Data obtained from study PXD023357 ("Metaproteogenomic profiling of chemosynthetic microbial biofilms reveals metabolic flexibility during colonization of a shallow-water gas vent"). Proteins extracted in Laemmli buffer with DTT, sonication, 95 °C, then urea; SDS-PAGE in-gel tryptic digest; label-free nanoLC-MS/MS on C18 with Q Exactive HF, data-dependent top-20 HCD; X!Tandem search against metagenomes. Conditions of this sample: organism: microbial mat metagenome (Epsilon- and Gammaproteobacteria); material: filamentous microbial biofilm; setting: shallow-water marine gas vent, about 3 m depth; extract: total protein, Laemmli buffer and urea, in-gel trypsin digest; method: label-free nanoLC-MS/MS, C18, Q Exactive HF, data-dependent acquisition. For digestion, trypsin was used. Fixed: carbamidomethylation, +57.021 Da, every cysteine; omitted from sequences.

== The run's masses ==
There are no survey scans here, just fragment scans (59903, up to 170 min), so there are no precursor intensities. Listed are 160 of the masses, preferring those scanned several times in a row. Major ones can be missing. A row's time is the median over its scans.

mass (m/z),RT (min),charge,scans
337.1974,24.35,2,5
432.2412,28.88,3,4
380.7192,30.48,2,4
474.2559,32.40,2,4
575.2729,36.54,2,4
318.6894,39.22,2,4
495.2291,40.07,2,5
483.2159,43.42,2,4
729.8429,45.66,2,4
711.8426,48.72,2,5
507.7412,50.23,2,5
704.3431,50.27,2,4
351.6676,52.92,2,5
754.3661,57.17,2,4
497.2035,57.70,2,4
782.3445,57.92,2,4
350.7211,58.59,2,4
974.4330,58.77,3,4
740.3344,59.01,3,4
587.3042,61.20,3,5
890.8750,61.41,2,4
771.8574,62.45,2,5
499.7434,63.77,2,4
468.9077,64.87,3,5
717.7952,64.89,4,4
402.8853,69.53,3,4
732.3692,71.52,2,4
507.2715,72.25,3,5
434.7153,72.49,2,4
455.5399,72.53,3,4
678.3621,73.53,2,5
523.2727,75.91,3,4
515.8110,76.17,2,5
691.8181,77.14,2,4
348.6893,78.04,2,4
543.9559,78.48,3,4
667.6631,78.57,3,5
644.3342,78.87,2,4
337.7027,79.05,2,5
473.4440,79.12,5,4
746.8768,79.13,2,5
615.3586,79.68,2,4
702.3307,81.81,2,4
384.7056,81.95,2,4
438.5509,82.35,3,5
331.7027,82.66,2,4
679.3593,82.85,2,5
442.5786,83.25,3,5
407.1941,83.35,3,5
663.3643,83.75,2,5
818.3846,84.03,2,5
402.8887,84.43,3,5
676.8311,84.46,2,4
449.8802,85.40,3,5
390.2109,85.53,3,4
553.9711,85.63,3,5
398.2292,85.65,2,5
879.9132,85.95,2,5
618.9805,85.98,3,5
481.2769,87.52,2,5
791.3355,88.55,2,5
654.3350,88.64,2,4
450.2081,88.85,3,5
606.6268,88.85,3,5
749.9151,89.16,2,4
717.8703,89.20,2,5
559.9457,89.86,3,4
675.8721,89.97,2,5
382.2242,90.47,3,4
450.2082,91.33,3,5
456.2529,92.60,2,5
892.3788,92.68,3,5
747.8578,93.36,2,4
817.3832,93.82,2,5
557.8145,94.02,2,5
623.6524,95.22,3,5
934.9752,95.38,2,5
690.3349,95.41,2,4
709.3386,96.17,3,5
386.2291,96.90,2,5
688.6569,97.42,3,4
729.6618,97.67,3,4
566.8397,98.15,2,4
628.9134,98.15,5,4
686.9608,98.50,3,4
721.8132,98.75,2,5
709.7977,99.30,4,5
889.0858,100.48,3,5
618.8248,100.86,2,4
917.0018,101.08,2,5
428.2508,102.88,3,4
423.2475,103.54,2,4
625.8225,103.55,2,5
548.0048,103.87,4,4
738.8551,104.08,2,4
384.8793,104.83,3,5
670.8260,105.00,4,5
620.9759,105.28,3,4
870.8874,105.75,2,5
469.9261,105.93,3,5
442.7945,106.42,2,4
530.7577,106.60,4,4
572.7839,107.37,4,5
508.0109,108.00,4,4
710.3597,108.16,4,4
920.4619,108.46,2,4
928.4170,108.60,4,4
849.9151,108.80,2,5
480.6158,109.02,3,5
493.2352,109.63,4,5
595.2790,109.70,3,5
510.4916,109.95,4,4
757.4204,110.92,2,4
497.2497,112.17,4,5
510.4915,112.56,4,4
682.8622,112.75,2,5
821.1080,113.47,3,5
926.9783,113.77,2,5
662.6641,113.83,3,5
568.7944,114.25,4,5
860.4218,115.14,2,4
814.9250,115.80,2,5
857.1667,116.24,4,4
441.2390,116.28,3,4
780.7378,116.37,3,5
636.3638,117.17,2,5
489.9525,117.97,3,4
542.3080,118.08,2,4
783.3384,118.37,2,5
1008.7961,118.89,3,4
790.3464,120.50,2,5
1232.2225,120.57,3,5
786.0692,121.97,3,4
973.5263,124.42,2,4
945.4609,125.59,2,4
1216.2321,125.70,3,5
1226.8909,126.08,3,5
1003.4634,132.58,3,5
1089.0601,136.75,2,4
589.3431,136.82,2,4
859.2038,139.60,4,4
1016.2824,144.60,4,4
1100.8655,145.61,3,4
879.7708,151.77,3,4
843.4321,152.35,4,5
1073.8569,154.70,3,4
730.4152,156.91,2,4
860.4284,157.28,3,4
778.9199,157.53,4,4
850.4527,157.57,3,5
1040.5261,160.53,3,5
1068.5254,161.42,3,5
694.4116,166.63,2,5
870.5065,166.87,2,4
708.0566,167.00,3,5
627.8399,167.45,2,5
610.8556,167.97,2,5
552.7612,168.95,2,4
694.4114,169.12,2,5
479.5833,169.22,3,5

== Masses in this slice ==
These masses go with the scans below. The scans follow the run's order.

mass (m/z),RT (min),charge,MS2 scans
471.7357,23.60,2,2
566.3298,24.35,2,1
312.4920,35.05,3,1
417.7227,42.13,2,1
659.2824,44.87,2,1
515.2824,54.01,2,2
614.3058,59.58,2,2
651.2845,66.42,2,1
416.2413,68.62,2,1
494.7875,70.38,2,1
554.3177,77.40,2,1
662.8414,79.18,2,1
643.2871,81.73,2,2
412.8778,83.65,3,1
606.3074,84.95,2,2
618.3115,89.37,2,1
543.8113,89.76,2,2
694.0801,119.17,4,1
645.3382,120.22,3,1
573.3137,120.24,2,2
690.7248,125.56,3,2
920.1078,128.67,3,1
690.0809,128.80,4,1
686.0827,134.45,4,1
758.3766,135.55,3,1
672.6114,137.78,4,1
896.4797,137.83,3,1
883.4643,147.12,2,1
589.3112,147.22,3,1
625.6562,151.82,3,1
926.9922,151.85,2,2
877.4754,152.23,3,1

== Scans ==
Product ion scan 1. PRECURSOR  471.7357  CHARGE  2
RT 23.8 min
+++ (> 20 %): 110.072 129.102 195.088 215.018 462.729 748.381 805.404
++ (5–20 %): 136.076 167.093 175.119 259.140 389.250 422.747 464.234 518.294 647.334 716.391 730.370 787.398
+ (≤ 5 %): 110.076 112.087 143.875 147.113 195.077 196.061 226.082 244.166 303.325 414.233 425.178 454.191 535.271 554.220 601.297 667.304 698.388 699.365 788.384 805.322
Plausible peptides:
  HGTEEITR [99%]
Interpreted peaks: 110.07 is Imm-H, 112.09 is Imm-R-NH3, 167.09 is a2, 175.12 is y1, 195.09 is b2, 259.14 is y2-NH3, 389.25 is y3, 425.18 is b4, 462.73 is p-H2O^2+, 518.29 is y4, 554.22 is b5, 647.33 is y5, 667.30 is b6, 730.37 is y6-H2O, 748.38 is y6, 787.40 is y7-H2O, 788.38 is y7-NH3, 805.40 is y7

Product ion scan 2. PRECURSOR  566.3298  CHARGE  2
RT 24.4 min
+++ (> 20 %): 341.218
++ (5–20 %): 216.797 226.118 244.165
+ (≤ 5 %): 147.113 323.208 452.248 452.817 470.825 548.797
Plausible peptides: no confident match

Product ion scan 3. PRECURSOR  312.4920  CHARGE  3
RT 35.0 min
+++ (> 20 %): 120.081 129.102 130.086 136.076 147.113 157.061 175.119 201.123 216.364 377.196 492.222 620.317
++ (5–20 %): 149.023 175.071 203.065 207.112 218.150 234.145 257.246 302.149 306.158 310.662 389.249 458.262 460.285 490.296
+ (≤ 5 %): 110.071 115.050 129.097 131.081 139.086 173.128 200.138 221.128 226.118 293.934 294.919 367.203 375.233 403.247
Plausible peptides:
  SDIKDAMR [98%]
Interpreted peaks: 175.07 is a2, 175.12 is y1, 203.07 is b2, 302.15 is y5-NH3^2+, 306.16 is y2, 310.66 is y5^2+, 367.20 is y6^2+, 377.20 is y3, 492.22 is y4, 620.32 is y5

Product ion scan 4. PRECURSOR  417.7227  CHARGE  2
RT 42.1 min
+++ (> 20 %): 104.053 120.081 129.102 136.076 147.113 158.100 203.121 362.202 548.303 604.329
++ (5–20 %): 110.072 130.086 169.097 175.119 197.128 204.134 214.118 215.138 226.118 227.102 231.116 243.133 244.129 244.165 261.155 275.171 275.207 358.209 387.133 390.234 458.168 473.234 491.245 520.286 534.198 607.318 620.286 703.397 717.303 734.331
Plausible peptides:
  MVLETNK [98%]
Interpreted peaks: 104.05 is Imm-M, 129.10 is y1-H2O, 130.09 is y1-NH3, 147.11 is y1, 203.12 is a2, 215.14 is internal-LE-CO, 231.12 is b2, 243.13 is internal-LE, 244.13 is y2-NH3, 261.16 is y2, 362.20 is y3, 473.23 is y4-H2O, 491.25 is y4, 604.33 is y5, 703.40 is y6

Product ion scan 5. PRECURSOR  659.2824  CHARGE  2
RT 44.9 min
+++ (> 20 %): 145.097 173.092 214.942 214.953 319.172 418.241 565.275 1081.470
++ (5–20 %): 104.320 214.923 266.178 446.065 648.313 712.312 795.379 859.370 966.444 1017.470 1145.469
Plausible peptides:
  TADGNFM[Oxidation]M[Oxidation]VGSR [99%]
Interpreted peaks: 145.10 is a2, 173.09 is b2, 319.17 is y3, 418.24 is y4, 565.28 is y5, 648.31 is y6-CH4SO, 712.31 is y6, 795.38 is y7-CH4SO, 859.37 is y7, 966.44 is y9-CH4SO, 1081.47 is y10-CH4SO, 1145.47 is y10

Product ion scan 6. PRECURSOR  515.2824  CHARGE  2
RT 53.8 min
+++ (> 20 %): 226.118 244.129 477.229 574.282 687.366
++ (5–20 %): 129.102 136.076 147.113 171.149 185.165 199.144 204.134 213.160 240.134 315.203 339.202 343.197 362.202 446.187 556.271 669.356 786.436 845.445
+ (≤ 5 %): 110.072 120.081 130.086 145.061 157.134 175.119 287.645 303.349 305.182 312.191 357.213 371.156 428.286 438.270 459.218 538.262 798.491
Plausible peptides:
  GSVVLPN[Deamidated]GTGK [99%]
Interpreted peaks: 129.10 is y1-H2O, 130.09 is y1-NH3, 145.06 is b2, 147.11 is y1, 171.15 is internal-VV-CO, 185.17 is internal-VL-CO, 199.14 is internal-VV, 204.13 is y2, 213.16 is internal-VL, 226.12 is b3-H2O, 244.13 is b3, 287.65 is y6^2+, 305.18 is y3, 315.20 is a4, 343.20 is b4, 362.20 is y4, 371.16 is internal-PN[Deamidated]GT, 438.27 is b5-H2O, 459.22 is y5-H2O, 477.23 is y5, 556.27 is y6-H2O, 574.28 is y6, 669.36 is y7-H2O, 687.37 is y7, 786.44 is y8

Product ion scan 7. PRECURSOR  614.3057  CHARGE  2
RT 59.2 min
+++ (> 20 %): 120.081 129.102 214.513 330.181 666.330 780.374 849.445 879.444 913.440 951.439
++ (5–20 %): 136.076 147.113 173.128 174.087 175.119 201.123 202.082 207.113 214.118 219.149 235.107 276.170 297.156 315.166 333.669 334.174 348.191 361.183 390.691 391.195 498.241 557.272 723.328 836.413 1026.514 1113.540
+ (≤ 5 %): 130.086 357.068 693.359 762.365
Plausible peptides:
  NSIGYM[Oxidation]NLATK [99%]
Interpreted peaks: 129.10 is y1-H2O, 130.09 is y1-NH3, 136.08 is Imm-Y, 147.11 is y1, 174.09 is a2, 202.08 is b2, 297.16 is b3-H2O, 315.17 is b3, 693.36 is y6, 849.45 is y8-CH4SO, 913.44 is y8

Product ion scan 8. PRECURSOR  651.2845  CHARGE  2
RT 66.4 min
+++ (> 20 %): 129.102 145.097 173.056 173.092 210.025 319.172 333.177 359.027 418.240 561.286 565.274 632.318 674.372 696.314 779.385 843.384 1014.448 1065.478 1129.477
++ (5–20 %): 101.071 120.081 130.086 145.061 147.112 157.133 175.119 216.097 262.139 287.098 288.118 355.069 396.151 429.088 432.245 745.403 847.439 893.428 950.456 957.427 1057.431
Compared with scan 5, this peptide measures about 16.00 Da lighter. Recurring here: that scan's b2, y3, y4 and y5. Moved by the same mass: scan 5's y6 to 696.31, y7 to 843.38, y10 to 1129.48.
Plausible peptides:
  TADGNFMM[Oxidation]VGSR [98%]
Interpreted peaks: 120.08 is Imm-F, 145.06 is internal-GS, 145.10 is a2, 173.06 is internal-DG, 173.09 is b2, 175.12 is y1, 287.10 is internal-DGN, 288.12 is b3, 319.17 is y3, 418.24 is y4, 565.27 is y5, 632.32 is y6-CH4SO, 696.31 is y6, 779.39 is y7-CH4SO, 843.38 is y7, 893.43 is y8-CH4SO, 950.46 is y9-CH4SO, 957.43 is y8, 1014.45 is y9, 1065.48 is y10-CH4SO, 1129.48 is y10

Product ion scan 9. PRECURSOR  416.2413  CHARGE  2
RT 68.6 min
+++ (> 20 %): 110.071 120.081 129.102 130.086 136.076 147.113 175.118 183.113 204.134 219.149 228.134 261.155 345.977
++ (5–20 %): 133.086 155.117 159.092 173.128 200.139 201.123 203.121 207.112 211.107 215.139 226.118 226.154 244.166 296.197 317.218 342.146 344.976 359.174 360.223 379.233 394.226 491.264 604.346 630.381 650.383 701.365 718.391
Plausible peptides:
  LNLMVNK [95%]
Interpreted peaks: 129.10 is y1-H2O, 130.09 is y1-NH3, 147.11 is y1, 200.14 is a2, 211.11 is b2-NH3, 228.13 is b2, 261.16 is y2, 359.17 is internal-NLM, 360.22 is y3, 491.26 is y4, 604.35 is y5, 701.37 is y6-NH3, 718.39 is y6

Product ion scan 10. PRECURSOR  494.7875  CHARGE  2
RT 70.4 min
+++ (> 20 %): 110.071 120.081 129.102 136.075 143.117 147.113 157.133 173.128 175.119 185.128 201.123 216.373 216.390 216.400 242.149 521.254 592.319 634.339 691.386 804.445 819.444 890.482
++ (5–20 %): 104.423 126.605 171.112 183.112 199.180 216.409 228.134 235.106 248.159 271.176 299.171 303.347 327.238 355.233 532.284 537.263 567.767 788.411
Plausible peptides:
  ALGIIGSETK [90%]
Interpreted peaks: 129.10 is y1-H2O, 147.11 is y1, 157.13 is a2, 185.13 is b2, 242.15 is b3, 248.16 is y2, 327.24 is a4, 355.23 is b4, 521.25 is y5, 634.34 is y6, 804.45 is y8

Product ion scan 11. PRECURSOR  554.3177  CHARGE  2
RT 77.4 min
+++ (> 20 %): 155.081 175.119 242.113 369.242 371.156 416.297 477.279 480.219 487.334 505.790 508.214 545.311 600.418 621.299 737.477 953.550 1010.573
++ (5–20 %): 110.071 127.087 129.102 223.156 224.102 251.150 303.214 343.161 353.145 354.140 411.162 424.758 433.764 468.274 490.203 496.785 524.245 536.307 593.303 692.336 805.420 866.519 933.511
Plausible peptides:
  PGSEHLALKR [99%]
Interpreted peaks: 110.07 is Imm-H, 127.09 is a2, 155.08 is b2, 175.12 is y1, 223.16 is internal-HL-CO, 224.10 is b3-H2O, 242.11 is b3, 251.15 is internal-HL, 303.21 is y2, 343.16 is a4, 353.15 is b4-H2O, 354.14 is internal-SEH, 369.24 is y6^2+, 371.16 is b4, 411.16 is internal-GSEH, 416.30 is y3, 424.76 is y7-H2O^2+, 433.76 is y7^2+, 468.27 is y8-H2O^2+, 477.28 is y8^2+, 480.22 is a5, 487.33 is y4, 490.20 is b5-H2O, 496.79 is y9-H2O^2+, 505.79 is y9^2+, 508.21 is b5, 545.31 is p-H2O^2+, 593.30 is a6, 600.42 is y5, 621.30 is b6, 692.34 is b7, 737.48 is y6, 805.42 is b8, 866.52 is y7, 933.51 is b9, 953.55 is y8, 1010.57 is y9

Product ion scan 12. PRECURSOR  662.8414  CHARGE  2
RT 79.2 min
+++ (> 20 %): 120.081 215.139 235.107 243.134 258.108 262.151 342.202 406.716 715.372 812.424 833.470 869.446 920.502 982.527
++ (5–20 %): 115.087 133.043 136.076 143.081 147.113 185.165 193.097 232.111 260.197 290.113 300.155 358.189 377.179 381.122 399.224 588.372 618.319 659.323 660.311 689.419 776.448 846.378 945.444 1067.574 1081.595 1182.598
Plausible peptides:
  AADFSGSTSQLIK [99%]
Interpreted peaks: 115.09 is a2, 120.08 is Imm-F, 143.08 is b2, 147.11 is y1, 258.11 is b3, 260.20 is y2, 588.37 is y5, 618.32 is y12-H2O^2+, 689.42 is y6, 776.45 is y7, 833.47 is y8, 920.50 is y9, 1067.57 is y10, 1182.60 is y11
Likely interfering peptide: IEVLGPPPTSGTR/2 at m/z 662.37, with 243.13 is b2, 342.20 is b3, 715.37 is y7, 812.42 is y8, 869.45 is y9, 982.53 is y10, 1081.60 is y11

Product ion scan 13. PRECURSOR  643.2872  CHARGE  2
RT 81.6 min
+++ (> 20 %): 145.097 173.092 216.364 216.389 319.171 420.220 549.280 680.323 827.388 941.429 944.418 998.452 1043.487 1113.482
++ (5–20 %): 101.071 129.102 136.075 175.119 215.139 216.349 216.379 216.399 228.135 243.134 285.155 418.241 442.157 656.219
Relative to scan 8, this peptide measures about 15.99 Da lighter. Shared peaks include scan 8's b2, y1, y3 and y4. Moved by the same mass: scan 8's y5 to 549.28, y6 to 680.32, y7 to 827.39, y8 to 941.43, y9 to 998.45.
Plausible peptides:
  TADGNFMMVGSR [99%]
Interpreted peaks: 145.10 is a2, 173.09 is b2, 175.12 is y1, 319.17 is y3, 418.24 is y4, 442.16 is b5-NH3, 549.28 is y5, 680.32 is y6, 827.39 is y7, 941.43 is y8, 998.45 is y9, 1113.48 is y10

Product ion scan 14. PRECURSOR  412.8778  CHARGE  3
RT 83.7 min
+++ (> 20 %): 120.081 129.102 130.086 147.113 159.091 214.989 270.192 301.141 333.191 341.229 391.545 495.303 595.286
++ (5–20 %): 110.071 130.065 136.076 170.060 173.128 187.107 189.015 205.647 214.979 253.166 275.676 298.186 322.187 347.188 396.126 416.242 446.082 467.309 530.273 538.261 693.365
Plausible peptides:
  LRAPGM[Oxidation]DFWK [99%]
Interpreted peaks: 120.08 is Imm-F, 129.10 is y1-H2O, 130.09 is y1-NH3, 147.11 is y1, 159.09 is Imm-W, 253.17 is b2-NH3, 270.19 is b2, 333.19 is y2, 341.23 is b3, 391.55 is p-CH4SO^3+, 467.31 is a5, 495.30 is b5, 595.29 is y4, 693.37 is b7-CH4SO

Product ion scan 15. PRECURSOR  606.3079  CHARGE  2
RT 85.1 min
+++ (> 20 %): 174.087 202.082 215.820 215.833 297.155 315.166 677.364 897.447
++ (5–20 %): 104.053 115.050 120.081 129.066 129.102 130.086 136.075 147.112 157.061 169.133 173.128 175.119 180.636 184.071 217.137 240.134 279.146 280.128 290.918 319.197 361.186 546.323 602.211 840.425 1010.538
Relative to scan 7, this peptide measures about 16.00 Da lighter. Shared peaks include that scan's b2, b3 and y1. Shifted by that mass: scan 7's y6 to 677.36, y8 to 897.45.
Plausible peptides:
  NSIGYMNLATK [99%]
Interpreted peaks: 104.05 is Imm-M, 129.10 is y1-H2O, 130.09 is y1-NH3, 136.08 is Imm-Y, 147.11 is y1, 174.09 is a2, 184.07 is b2-H2O, 202.08 is b2, 297.16 is b3-H2O, 315.17 is b3, 319.20 is y3, 546.32 is y5, 677.36 is y6, 840.43 is y7, 897.45 is y8, 1010.54 is y9

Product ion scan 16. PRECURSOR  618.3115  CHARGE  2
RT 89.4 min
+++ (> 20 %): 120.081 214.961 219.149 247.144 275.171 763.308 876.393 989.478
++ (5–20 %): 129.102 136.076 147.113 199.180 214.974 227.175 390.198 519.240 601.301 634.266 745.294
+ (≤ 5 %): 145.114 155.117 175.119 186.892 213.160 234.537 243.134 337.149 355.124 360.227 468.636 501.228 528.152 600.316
Plausible peptides:
  FVILEDEDGAK [99%]
Interpreted peaks: 120.08 is Imm-F, 129.10 is y1-H2O, 147.11 is y1, 199.18 is internal-IL-CO, 213.16 is internal-VI, 219.15 is a2, 227.18 is internal-IL, 243.13 is internal-LE, 247.14 is b2, 275.17 is y3, 360.23 is b3, 390.20 is y4, 501.23 is y5-H2O, 519.24 is y5, 634.27 is y6, 745.29 is y7-H2O, 763.31 is y7, 876.39 is y8, 989.48 is y9

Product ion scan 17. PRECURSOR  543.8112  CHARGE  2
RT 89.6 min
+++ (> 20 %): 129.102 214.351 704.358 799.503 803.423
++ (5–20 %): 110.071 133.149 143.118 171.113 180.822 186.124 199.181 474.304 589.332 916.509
Plausible peptides:
  VAIVDDSLVR [99%]
Interpreted peaks: 143.12 is a2, 171.11 is b2, 474.30 is y4, 589.33 is y5, 704.36 is y6, 803.42 is y7, 916.51 is y8

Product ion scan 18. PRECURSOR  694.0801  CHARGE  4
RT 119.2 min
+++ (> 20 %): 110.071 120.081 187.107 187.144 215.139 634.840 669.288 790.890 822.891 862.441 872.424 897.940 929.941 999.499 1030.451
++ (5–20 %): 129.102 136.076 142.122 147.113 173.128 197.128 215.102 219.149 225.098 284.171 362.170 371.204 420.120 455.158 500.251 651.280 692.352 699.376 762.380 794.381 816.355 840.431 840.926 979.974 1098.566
Plausible peptides:
  ITSYGM[Oxidation]FVDVGGM[Oxidation]DGLVHYSQISHK [99%]
Interpreted peaks: 110.07 is Imm-H, 120.08 is Imm-F, 129.10 is y1-H2O, 136.08 is Imm-Y, 147.11 is y1, 187.11 is internal-VD-CO, 187.14 is a2, 197.13 is b2-H2O, 215.10 is internal-VD, 215.14 is b2, 225.10 is internal-SH, 284.17 is y2, 362.17 is internal-FVD, 371.20 is y3, 455.16 is internal-SYGM[Oxidation], 500.25 is y8^2+, 634.84 is y11^2+, 651.28 is b6-H2O, 669.29 is b6, 692.35 is y12^2+, 699.38 is y6, 762.38 is y14-CH4SO^2+, 790.89 is y15-CH4SO^2+, 794.38 is y14^2+, 816.36 is b7, 822.89 is y15^2+, 840.43 is y16-CH4SO^2+, 840.93 is y16-CH4SO^2+ isotope, 862.44 is y7, 872.42 is y16^2+, 897.94 is y17-CH4SO^2+, 929.94 is y17^2+, 999.50 is y8, 1030.45 is b9, 1098.57 is y9

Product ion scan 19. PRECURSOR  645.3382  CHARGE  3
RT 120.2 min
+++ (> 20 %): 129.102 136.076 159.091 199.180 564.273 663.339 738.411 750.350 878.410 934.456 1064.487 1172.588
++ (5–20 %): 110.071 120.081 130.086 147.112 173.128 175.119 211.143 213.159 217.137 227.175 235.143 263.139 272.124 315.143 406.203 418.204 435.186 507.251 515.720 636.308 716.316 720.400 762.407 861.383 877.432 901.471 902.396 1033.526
Plausible peptides:
  EKGNPLVYVGDVVGTGSSR [99%]
Interpreted peaks: 136.08 is Imm-Y, 175.12 is y1, 211.14 is internal-PL, 213.16 is internal-LV, 235.14 is internal-VY-CO, 263.14 is internal-VY, 272.12 is internal-VGD, 406.20 is y4, 435.19 is internal-YVGD, 507.25 is y5, 564.27 is y6, 663.34 is y7, 720.40 is b7-H2O, 738.41 is b7, 762.41 is y8, 877.43 is y9, 901.47 is b8, 934.46 is y10, 1033.53 is y11, 1172.59 is b11

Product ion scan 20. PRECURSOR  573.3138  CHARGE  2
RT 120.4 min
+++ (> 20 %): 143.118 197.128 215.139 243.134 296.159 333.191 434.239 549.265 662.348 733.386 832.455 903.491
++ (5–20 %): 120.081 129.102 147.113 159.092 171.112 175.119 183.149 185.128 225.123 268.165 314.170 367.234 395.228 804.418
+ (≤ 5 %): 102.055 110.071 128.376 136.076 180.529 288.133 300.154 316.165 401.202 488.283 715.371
Plausible peptides:
  ELAVALDTWK [99%]
Interpreted peaks: 102.06 is a1, 129.10 is y1-H2O, 143.12 is internal-AV-CO, 147.11 is y1, 159.09 is Imm-W, 171.11 is internal-AV, 185.13 is internal-LA, 215.14 is a2, 225.12 is b2-H2O, 243.13 is b2, 288.13 is internal-TW, 296.16 is b3-H2O, 300.15 is internal-ALD, 314.17 is b3, 316.17 is y2-NH3, 333.19 is y2, 395.23 is b4-H2O, 401.20 is internal-ALDT, 434.24 is y3, 549.27 is y4, 662.35 is y5, 715.37 is y6-H2O, 733.39 is y6, 832.46 is y7, 903.49 is y8

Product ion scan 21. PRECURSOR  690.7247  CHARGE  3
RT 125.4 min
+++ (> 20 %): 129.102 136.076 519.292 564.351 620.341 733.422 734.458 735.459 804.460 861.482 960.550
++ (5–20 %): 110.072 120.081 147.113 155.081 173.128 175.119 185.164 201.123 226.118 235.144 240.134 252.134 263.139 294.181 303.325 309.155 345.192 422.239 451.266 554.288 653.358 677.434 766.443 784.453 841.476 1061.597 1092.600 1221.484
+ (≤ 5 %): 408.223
Plausible peptides: unassigned

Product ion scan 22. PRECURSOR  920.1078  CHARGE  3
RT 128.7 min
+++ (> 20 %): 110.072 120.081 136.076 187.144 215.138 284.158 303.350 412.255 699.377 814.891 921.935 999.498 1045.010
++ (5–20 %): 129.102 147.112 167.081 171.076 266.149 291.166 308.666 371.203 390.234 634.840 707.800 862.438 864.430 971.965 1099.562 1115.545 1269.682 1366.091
Plausible peptides:
  ITSYGM[Oxidation]FVDVGGMDGLVHYSQISHK via the M+1 peak [90%]
Interpreted peaks: 110.07 is Imm-H, 120.08 is Imm-F, 129.10 is y1-H2O, 136.08 is Imm-Y, 147.11 is y1, 187.14 is a2, 215.14 is b2, 284.16 is b3-H2O, 371.20 is y3, 634.84 is y11^2+, 699.38 is y6, 814.89 is y15^2+, 862.44 is y7, 864.43 is y16^2+, 921.94 is y17^2+, 999.50 is y8, 1045.01 is y19^2+

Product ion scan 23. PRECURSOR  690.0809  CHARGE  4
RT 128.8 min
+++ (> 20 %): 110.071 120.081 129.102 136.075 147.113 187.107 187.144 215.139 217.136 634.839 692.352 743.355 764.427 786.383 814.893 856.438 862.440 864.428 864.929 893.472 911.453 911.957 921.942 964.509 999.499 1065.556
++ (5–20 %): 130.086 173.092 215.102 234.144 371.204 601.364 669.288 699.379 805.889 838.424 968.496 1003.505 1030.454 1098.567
Against scan 18, this peptide measures about 16.00 Da lighter. Shared peaks include scan 18's y1, y3, y6, y7, y8, y9, y11^2+ and y12^2+. Moved by the same mass, divided by the ion's charge: scan 18's y14^2+ to 786.38, y15^2+ to 814.89, y16^2+ to 864.43, y17^2+ to 921.94.
Plausible peptides:
  ITSYGM[Oxidation]FVDVGGMDGLVHYSQISHK [99%]
Interpreted peaks: 110.07 is Imm-H, 120.08 is Imm-F, 129.10 is y1-H2O, 130.09 is y1-NH3, 136.08 is Imm-Y, 147.11 is y1, 187.11 is internal-VD-CO, 187.14 is a2, 215.10 is internal-VD, 215.14 is b2, 371.20 is y3, 634.84 is y11^2+, 669.29 is b6, 692.35 is y12^2+, 699.38 is y6, 786.38 is y14^2+, 805.89 is y15-H2O^2+, 814.89 is y15^2+, 862.44 is y7, 864.43 is y16^2+, 864.93 is y16^2+ isotope, 921.94 is y17^2+, 999.50 is y8, 1030.45 is b9, 1098.57 is y9

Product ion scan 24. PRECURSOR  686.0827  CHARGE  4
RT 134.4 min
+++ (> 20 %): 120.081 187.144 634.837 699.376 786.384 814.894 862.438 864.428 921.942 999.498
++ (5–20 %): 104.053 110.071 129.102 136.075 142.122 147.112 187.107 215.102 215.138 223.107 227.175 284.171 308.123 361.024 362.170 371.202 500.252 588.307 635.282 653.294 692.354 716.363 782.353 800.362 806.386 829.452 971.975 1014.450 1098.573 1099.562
Relative to scan 23, the neutral mass is about 15.99 Da lighter. Shared peaks include that scan's y8, y9, y11^2+, y12^2+, y14^2+, y15^2+, y16^2+ and y17^2+. Shifted by that mass: that scan's b6 to 653.29, b9 to 1014.45.
Plausible peptides:
  ITSYGMFVDVGGMDGLVHYSQISHK [99%]
Interpreted peaks: 104.05 is Imm-M, 110.07 is Imm-H, 120.08 is Imm-F, 129.10 is y1-H2O, 136.08 is Imm-Y, 147.11 is y1, 187.11 is internal-VD-CO, 187.14 is a2, 215.10 is internal-VD, 215.14 is b2, 284.17 is y2, 308.12 is internal-SYG, 362.17 is internal-FVD, 371.20 is y3, 500.25 is y8^2+, 634.84 is y11^2+, 635.28 is b6-H2O, 653.29 is b6, 692.35 is y12^2+, 699.38 is y6, 782.35 is b7-H2O, 786.38 is y14^2+, 800.36 is b7, 806.39 is y15-NH3^2+, 814.89 is y15^2+, 862.44 is y7, 864.43 is y16^2+, 921.94 is y17^2+, 999.50 is y8, 1014.45 is b9, 1098.57 is y9

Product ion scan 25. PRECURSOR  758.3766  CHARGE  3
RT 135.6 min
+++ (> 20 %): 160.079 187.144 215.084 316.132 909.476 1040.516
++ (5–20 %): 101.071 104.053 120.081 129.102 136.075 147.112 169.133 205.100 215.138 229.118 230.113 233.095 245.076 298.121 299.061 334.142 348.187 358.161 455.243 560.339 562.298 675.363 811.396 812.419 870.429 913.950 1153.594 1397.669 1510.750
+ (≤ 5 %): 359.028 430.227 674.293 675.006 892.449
Plausible peptides: unknown

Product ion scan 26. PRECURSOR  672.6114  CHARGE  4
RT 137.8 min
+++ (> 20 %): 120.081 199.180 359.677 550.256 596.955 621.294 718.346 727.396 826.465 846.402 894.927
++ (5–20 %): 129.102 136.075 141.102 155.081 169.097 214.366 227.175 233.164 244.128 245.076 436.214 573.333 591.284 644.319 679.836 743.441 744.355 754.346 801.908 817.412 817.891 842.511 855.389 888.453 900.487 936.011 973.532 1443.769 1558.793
Plausible peptides:
  KIEEGGIVFIDEIDKIAVPANSSSR [90%]
Interpreted peaks: 120.08 is Imm-F, 141.10 is internal-PA-CO, 169.10 is internal-PA, 244.13 is internal-DK, 245.08 is internal-DE, 359.68 is y7^2+, 436.21 is y4, 550.26 is y5, 621.29 is y6, 718.35 is y7, 727.40 is b7, 817.41 is y8, 826.47 is b8, 888.45 is y9, 900.49 is b16^2+, 936.01 is b17^2+, 973.53 is b9, 1443.77 is b13, 1558.79 is b14

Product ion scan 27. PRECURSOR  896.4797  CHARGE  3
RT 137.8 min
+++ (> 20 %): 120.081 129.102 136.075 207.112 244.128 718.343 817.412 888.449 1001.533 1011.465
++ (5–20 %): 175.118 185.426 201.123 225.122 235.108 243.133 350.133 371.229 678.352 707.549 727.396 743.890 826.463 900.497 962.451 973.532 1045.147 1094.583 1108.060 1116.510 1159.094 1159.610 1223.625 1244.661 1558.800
Same neutral mass as scan 26, at another charge and at about the same time. Recurring here: that scan's b7, b8, b9, b14, b16^2+, y7, y8 and y9.
Plausible peptides:
  KIEEGGIVFIDEIDKIAVPANSSSR [99%]
Interpreted peaks: 120.08 is Imm-F, 175.12 is y1, 225.12 is internal-IE-H2O, 243.13 is internal-IE, 244.13 is internal-DK, 371.23 is b3, 718.34 is y7, 727.40 is b7, 743.89 is y14^2+, 817.41 is y8, 826.46 is b8, 888.45 is y9, 900.50 is b16^2+, 973.53 is b9, 1001.53 is y10, 1094.58 is y21^2+, 1159.09 is y22^2+, 1223.63 is y23^2+, 1244.66 is y12, 1558.80 is b14

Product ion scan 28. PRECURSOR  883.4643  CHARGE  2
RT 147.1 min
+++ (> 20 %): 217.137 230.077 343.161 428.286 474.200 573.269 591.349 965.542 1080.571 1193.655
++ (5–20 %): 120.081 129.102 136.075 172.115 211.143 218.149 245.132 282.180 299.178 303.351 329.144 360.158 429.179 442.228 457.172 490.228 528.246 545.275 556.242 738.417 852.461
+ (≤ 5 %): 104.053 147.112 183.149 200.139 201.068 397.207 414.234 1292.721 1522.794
Plausible peptides:
  MLDNVIDLNFYPLAK [99%]
Interpreted peaks: 104.05 is Imm-M, 120.08 is Imm-F, 129.10 is y1-H2O, 136.08 is Imm-Y, 147.11 is y1, 183.15 is internal-PL-CO, 200.14 is y2-H2O, 211.14 is internal-PL, 217.14 is a2, 218.15 is y2, 230.08 is internal-DN, 245.13 is b2, 282.18 is internal-PLA, 329.14 is internal-DNV, 343.16 is internal-LDN, 360.16 is b3, 428.29 is y4, 442.23 is internal-LDNV, 457.17 is b4-NH3, 474.20 is b4, 490.23 is internal-DLNF, 545.28 is a5, 556.24 is b5-NH3, 573.27 is b5, 591.35 is y5, 738.42 is y6, 852.46 is y7, 965.54 is y8, 1080.57 is y9, 1193.66 is y10, 1292.72 is y11

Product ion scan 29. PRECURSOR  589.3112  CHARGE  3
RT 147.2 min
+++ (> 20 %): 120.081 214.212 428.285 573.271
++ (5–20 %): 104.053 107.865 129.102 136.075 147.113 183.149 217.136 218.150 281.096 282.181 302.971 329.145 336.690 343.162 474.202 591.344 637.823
Same neutral mass as scan 28, in a different charge state and at about the same time. The peaks in common include scan 28's b4, b5, y1, y2, y4 and y5.
Plausible peptides:
  MLDNVIDLNFYPLAK [90%]
Interpreted peaks: 104.05 is Imm-M, 120.08 is Imm-F, 129.10 is y1-H2O, 136.08 is Imm-Y, 147.11 is y1, 217.14 is a2, 218.15 is y2, 282.18 is internal-PLA, 329.15 is internal-DNV, 343.16 is internal-LDN, 428.29 is y4, 474.20 is b4, 573.27 is b5, 591.34 is y5

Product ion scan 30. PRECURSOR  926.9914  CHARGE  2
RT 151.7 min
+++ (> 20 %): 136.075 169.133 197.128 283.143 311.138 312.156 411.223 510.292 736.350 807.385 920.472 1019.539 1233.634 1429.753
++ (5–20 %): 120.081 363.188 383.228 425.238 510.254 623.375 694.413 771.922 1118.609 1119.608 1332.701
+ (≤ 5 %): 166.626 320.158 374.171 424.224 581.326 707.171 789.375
Plausible peptides:
  FYLPVDVVIAPEFTDK [99%]
Interpreted peaks: 120.08 is Imm-F, 136.08 is Imm-Y, 169.13 is internal-PV-CO, 197.13 is internal-PV, 283.14 is a2, 311.14 is b2, 312.16 is internal-PVD, 363.19 is y3, 374.17 is internal-PEF, 411.22 is internal-PVDV, 424.22 is b3, 425.24 is internal-LPVD, 510.25 is y4, 510.29 is internal-PVDVV, 623.38 is internal-PVDVVI, 736.35 is y6, 771.92 is y14^2+, 789.38 is y7-H2O, 807.39 is y7, 920.47 is y8, 1019.54 is y9, 1118.61 is y10, 1119.61 is y10 isotope, 1233.63 is y11, 1332.70 is y12, 1429.75 is y13

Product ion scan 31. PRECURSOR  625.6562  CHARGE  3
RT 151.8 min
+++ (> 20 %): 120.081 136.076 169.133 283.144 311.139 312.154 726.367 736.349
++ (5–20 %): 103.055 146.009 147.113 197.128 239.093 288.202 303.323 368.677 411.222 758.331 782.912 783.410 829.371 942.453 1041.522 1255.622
Compared with scan 30, the neutral mass is about 21.98 Da heavier. Shared peaks include that scan's b2. Moved by the same mass: scan 30's y6 to 758.33, y7 to 829.37, y8 to 942.45, y9 to 1041.52, y11 to 1255.62.
Plausible peptides:
  FYLPVDVVIAPEFTDK plus a sodium ion in place of a proton (+21.982 Da), site not determined [90%]
Interpreted peaks: 120.08 is Imm-F, 136.08 is Imm-Y, 147.11 is y1, 169.13 is internal-PV-CO, 197.13 is internal-PV, 283.14 is a2, 311.14 is b2, 312.15 is internal-PVD, 411.22 is internal-PVDV, 726.37 is y13^2+, 758.33 is y6, 782.91 is y14^2+, 829.37 is y7, 942.45 is y8, 1041.52 is y9, 1255.62 is y11

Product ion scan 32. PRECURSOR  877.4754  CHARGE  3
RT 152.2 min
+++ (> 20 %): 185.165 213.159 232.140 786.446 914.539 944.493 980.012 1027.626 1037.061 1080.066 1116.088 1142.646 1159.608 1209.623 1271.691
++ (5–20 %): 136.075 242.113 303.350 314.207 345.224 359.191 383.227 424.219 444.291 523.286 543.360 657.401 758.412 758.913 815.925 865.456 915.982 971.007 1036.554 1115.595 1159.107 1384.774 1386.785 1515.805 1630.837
Plausible peptides:
  VLTSASIAGTVDMLEDLKENVVIGR [99%]
Interpreted peaks: 185.17 is a2, 213.16 is b2, 232.14 is y2, 314.21 is b3, 345.22 is y3, 359.19 is internal-SASI, 383.23 is b4-H2O, 444.29 is y4, 543.36 is y5, 657.40 is y6, 758.41 is y13^2+, 758.91 is y13^2+ isotope, 786.45 is y7, 815.93 is y14^2+, 865.46 is y15^2+, 914.54 is y8, 915.98 is y16^2+, 944.49 is y17^2+, 971.01 is y18-H2O^2+, 980.01 is y18^2+, 1027.63 is y9, 1036.55 is y19^2+, 1037.06 is y19^2+ isotope, 1080.07 is y20^2+, 1115.60 is b12, 1142.65 is y10, 1159.11 is y22^2+, 1209.62 is y23^2+, 1271.69 is y11, 1384.77 is y12, 1515.81 is y13, 1630.84 is y14

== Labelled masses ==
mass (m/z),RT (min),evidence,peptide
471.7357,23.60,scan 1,HGTEEITR
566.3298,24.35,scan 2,not assigned
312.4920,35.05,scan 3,SDIKDAMR
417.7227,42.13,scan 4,MVLETNK
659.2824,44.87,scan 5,TADGNFM[Oxidation]M[Oxidation]VGSR
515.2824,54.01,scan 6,GSVVLPN[Deamidated]GTGK
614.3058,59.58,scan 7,NSIGYM[Oxidation]NLATK
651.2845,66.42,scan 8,TADGNFMM[Oxidation]VGSR
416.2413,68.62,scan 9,LNLMVNK
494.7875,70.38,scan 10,ALGIIGSETK
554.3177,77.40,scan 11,PGSEHLALKR
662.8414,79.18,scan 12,AADFSGSTSQLIK
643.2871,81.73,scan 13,TADGNFMMVGSR
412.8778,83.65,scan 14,LRAPGM[Oxidation]DFWK
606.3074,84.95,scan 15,NSIGYMNLATK
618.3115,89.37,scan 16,FVILEDEDGAK
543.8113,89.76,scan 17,VAIVDDSLVR
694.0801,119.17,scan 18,ITSYGM[Oxidation]FVDVGGM[Oxidation]DGLVHYSQISHK
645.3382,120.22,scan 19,EKGNPLVYVGDVVGTGSSR
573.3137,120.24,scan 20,ELAVALDTWK
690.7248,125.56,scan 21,not assigned
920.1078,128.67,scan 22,ITSYGM[Oxidation]FVDVGGMDGLVHYSQISHK via the M+1 peak
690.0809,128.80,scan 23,ITSYGM[Oxidation]FVDVGGMDGLVHYSQISHK
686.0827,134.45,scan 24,ITSYGMFVDVGGMDGLVHYSQISHK
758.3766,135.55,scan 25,not assigned
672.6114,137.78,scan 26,KIEEGGIVFIDEIDKIAVPANSSSR
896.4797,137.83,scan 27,KIEEGGIVFIDEIDKIAVPANSSSR
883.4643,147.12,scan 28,MLDNVIDLNFYPLAK
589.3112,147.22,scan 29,MLDNVIDLNFYPLAK
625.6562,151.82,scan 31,"FYLPVDVVIAPEFTDK plus a sodium ion in place of a proton (+21.982 Da), site not determined"
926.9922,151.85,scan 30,FYLPVDVVIAPEFTDK
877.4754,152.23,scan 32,VLTSASIAGTVDMLEDLKENVVIGR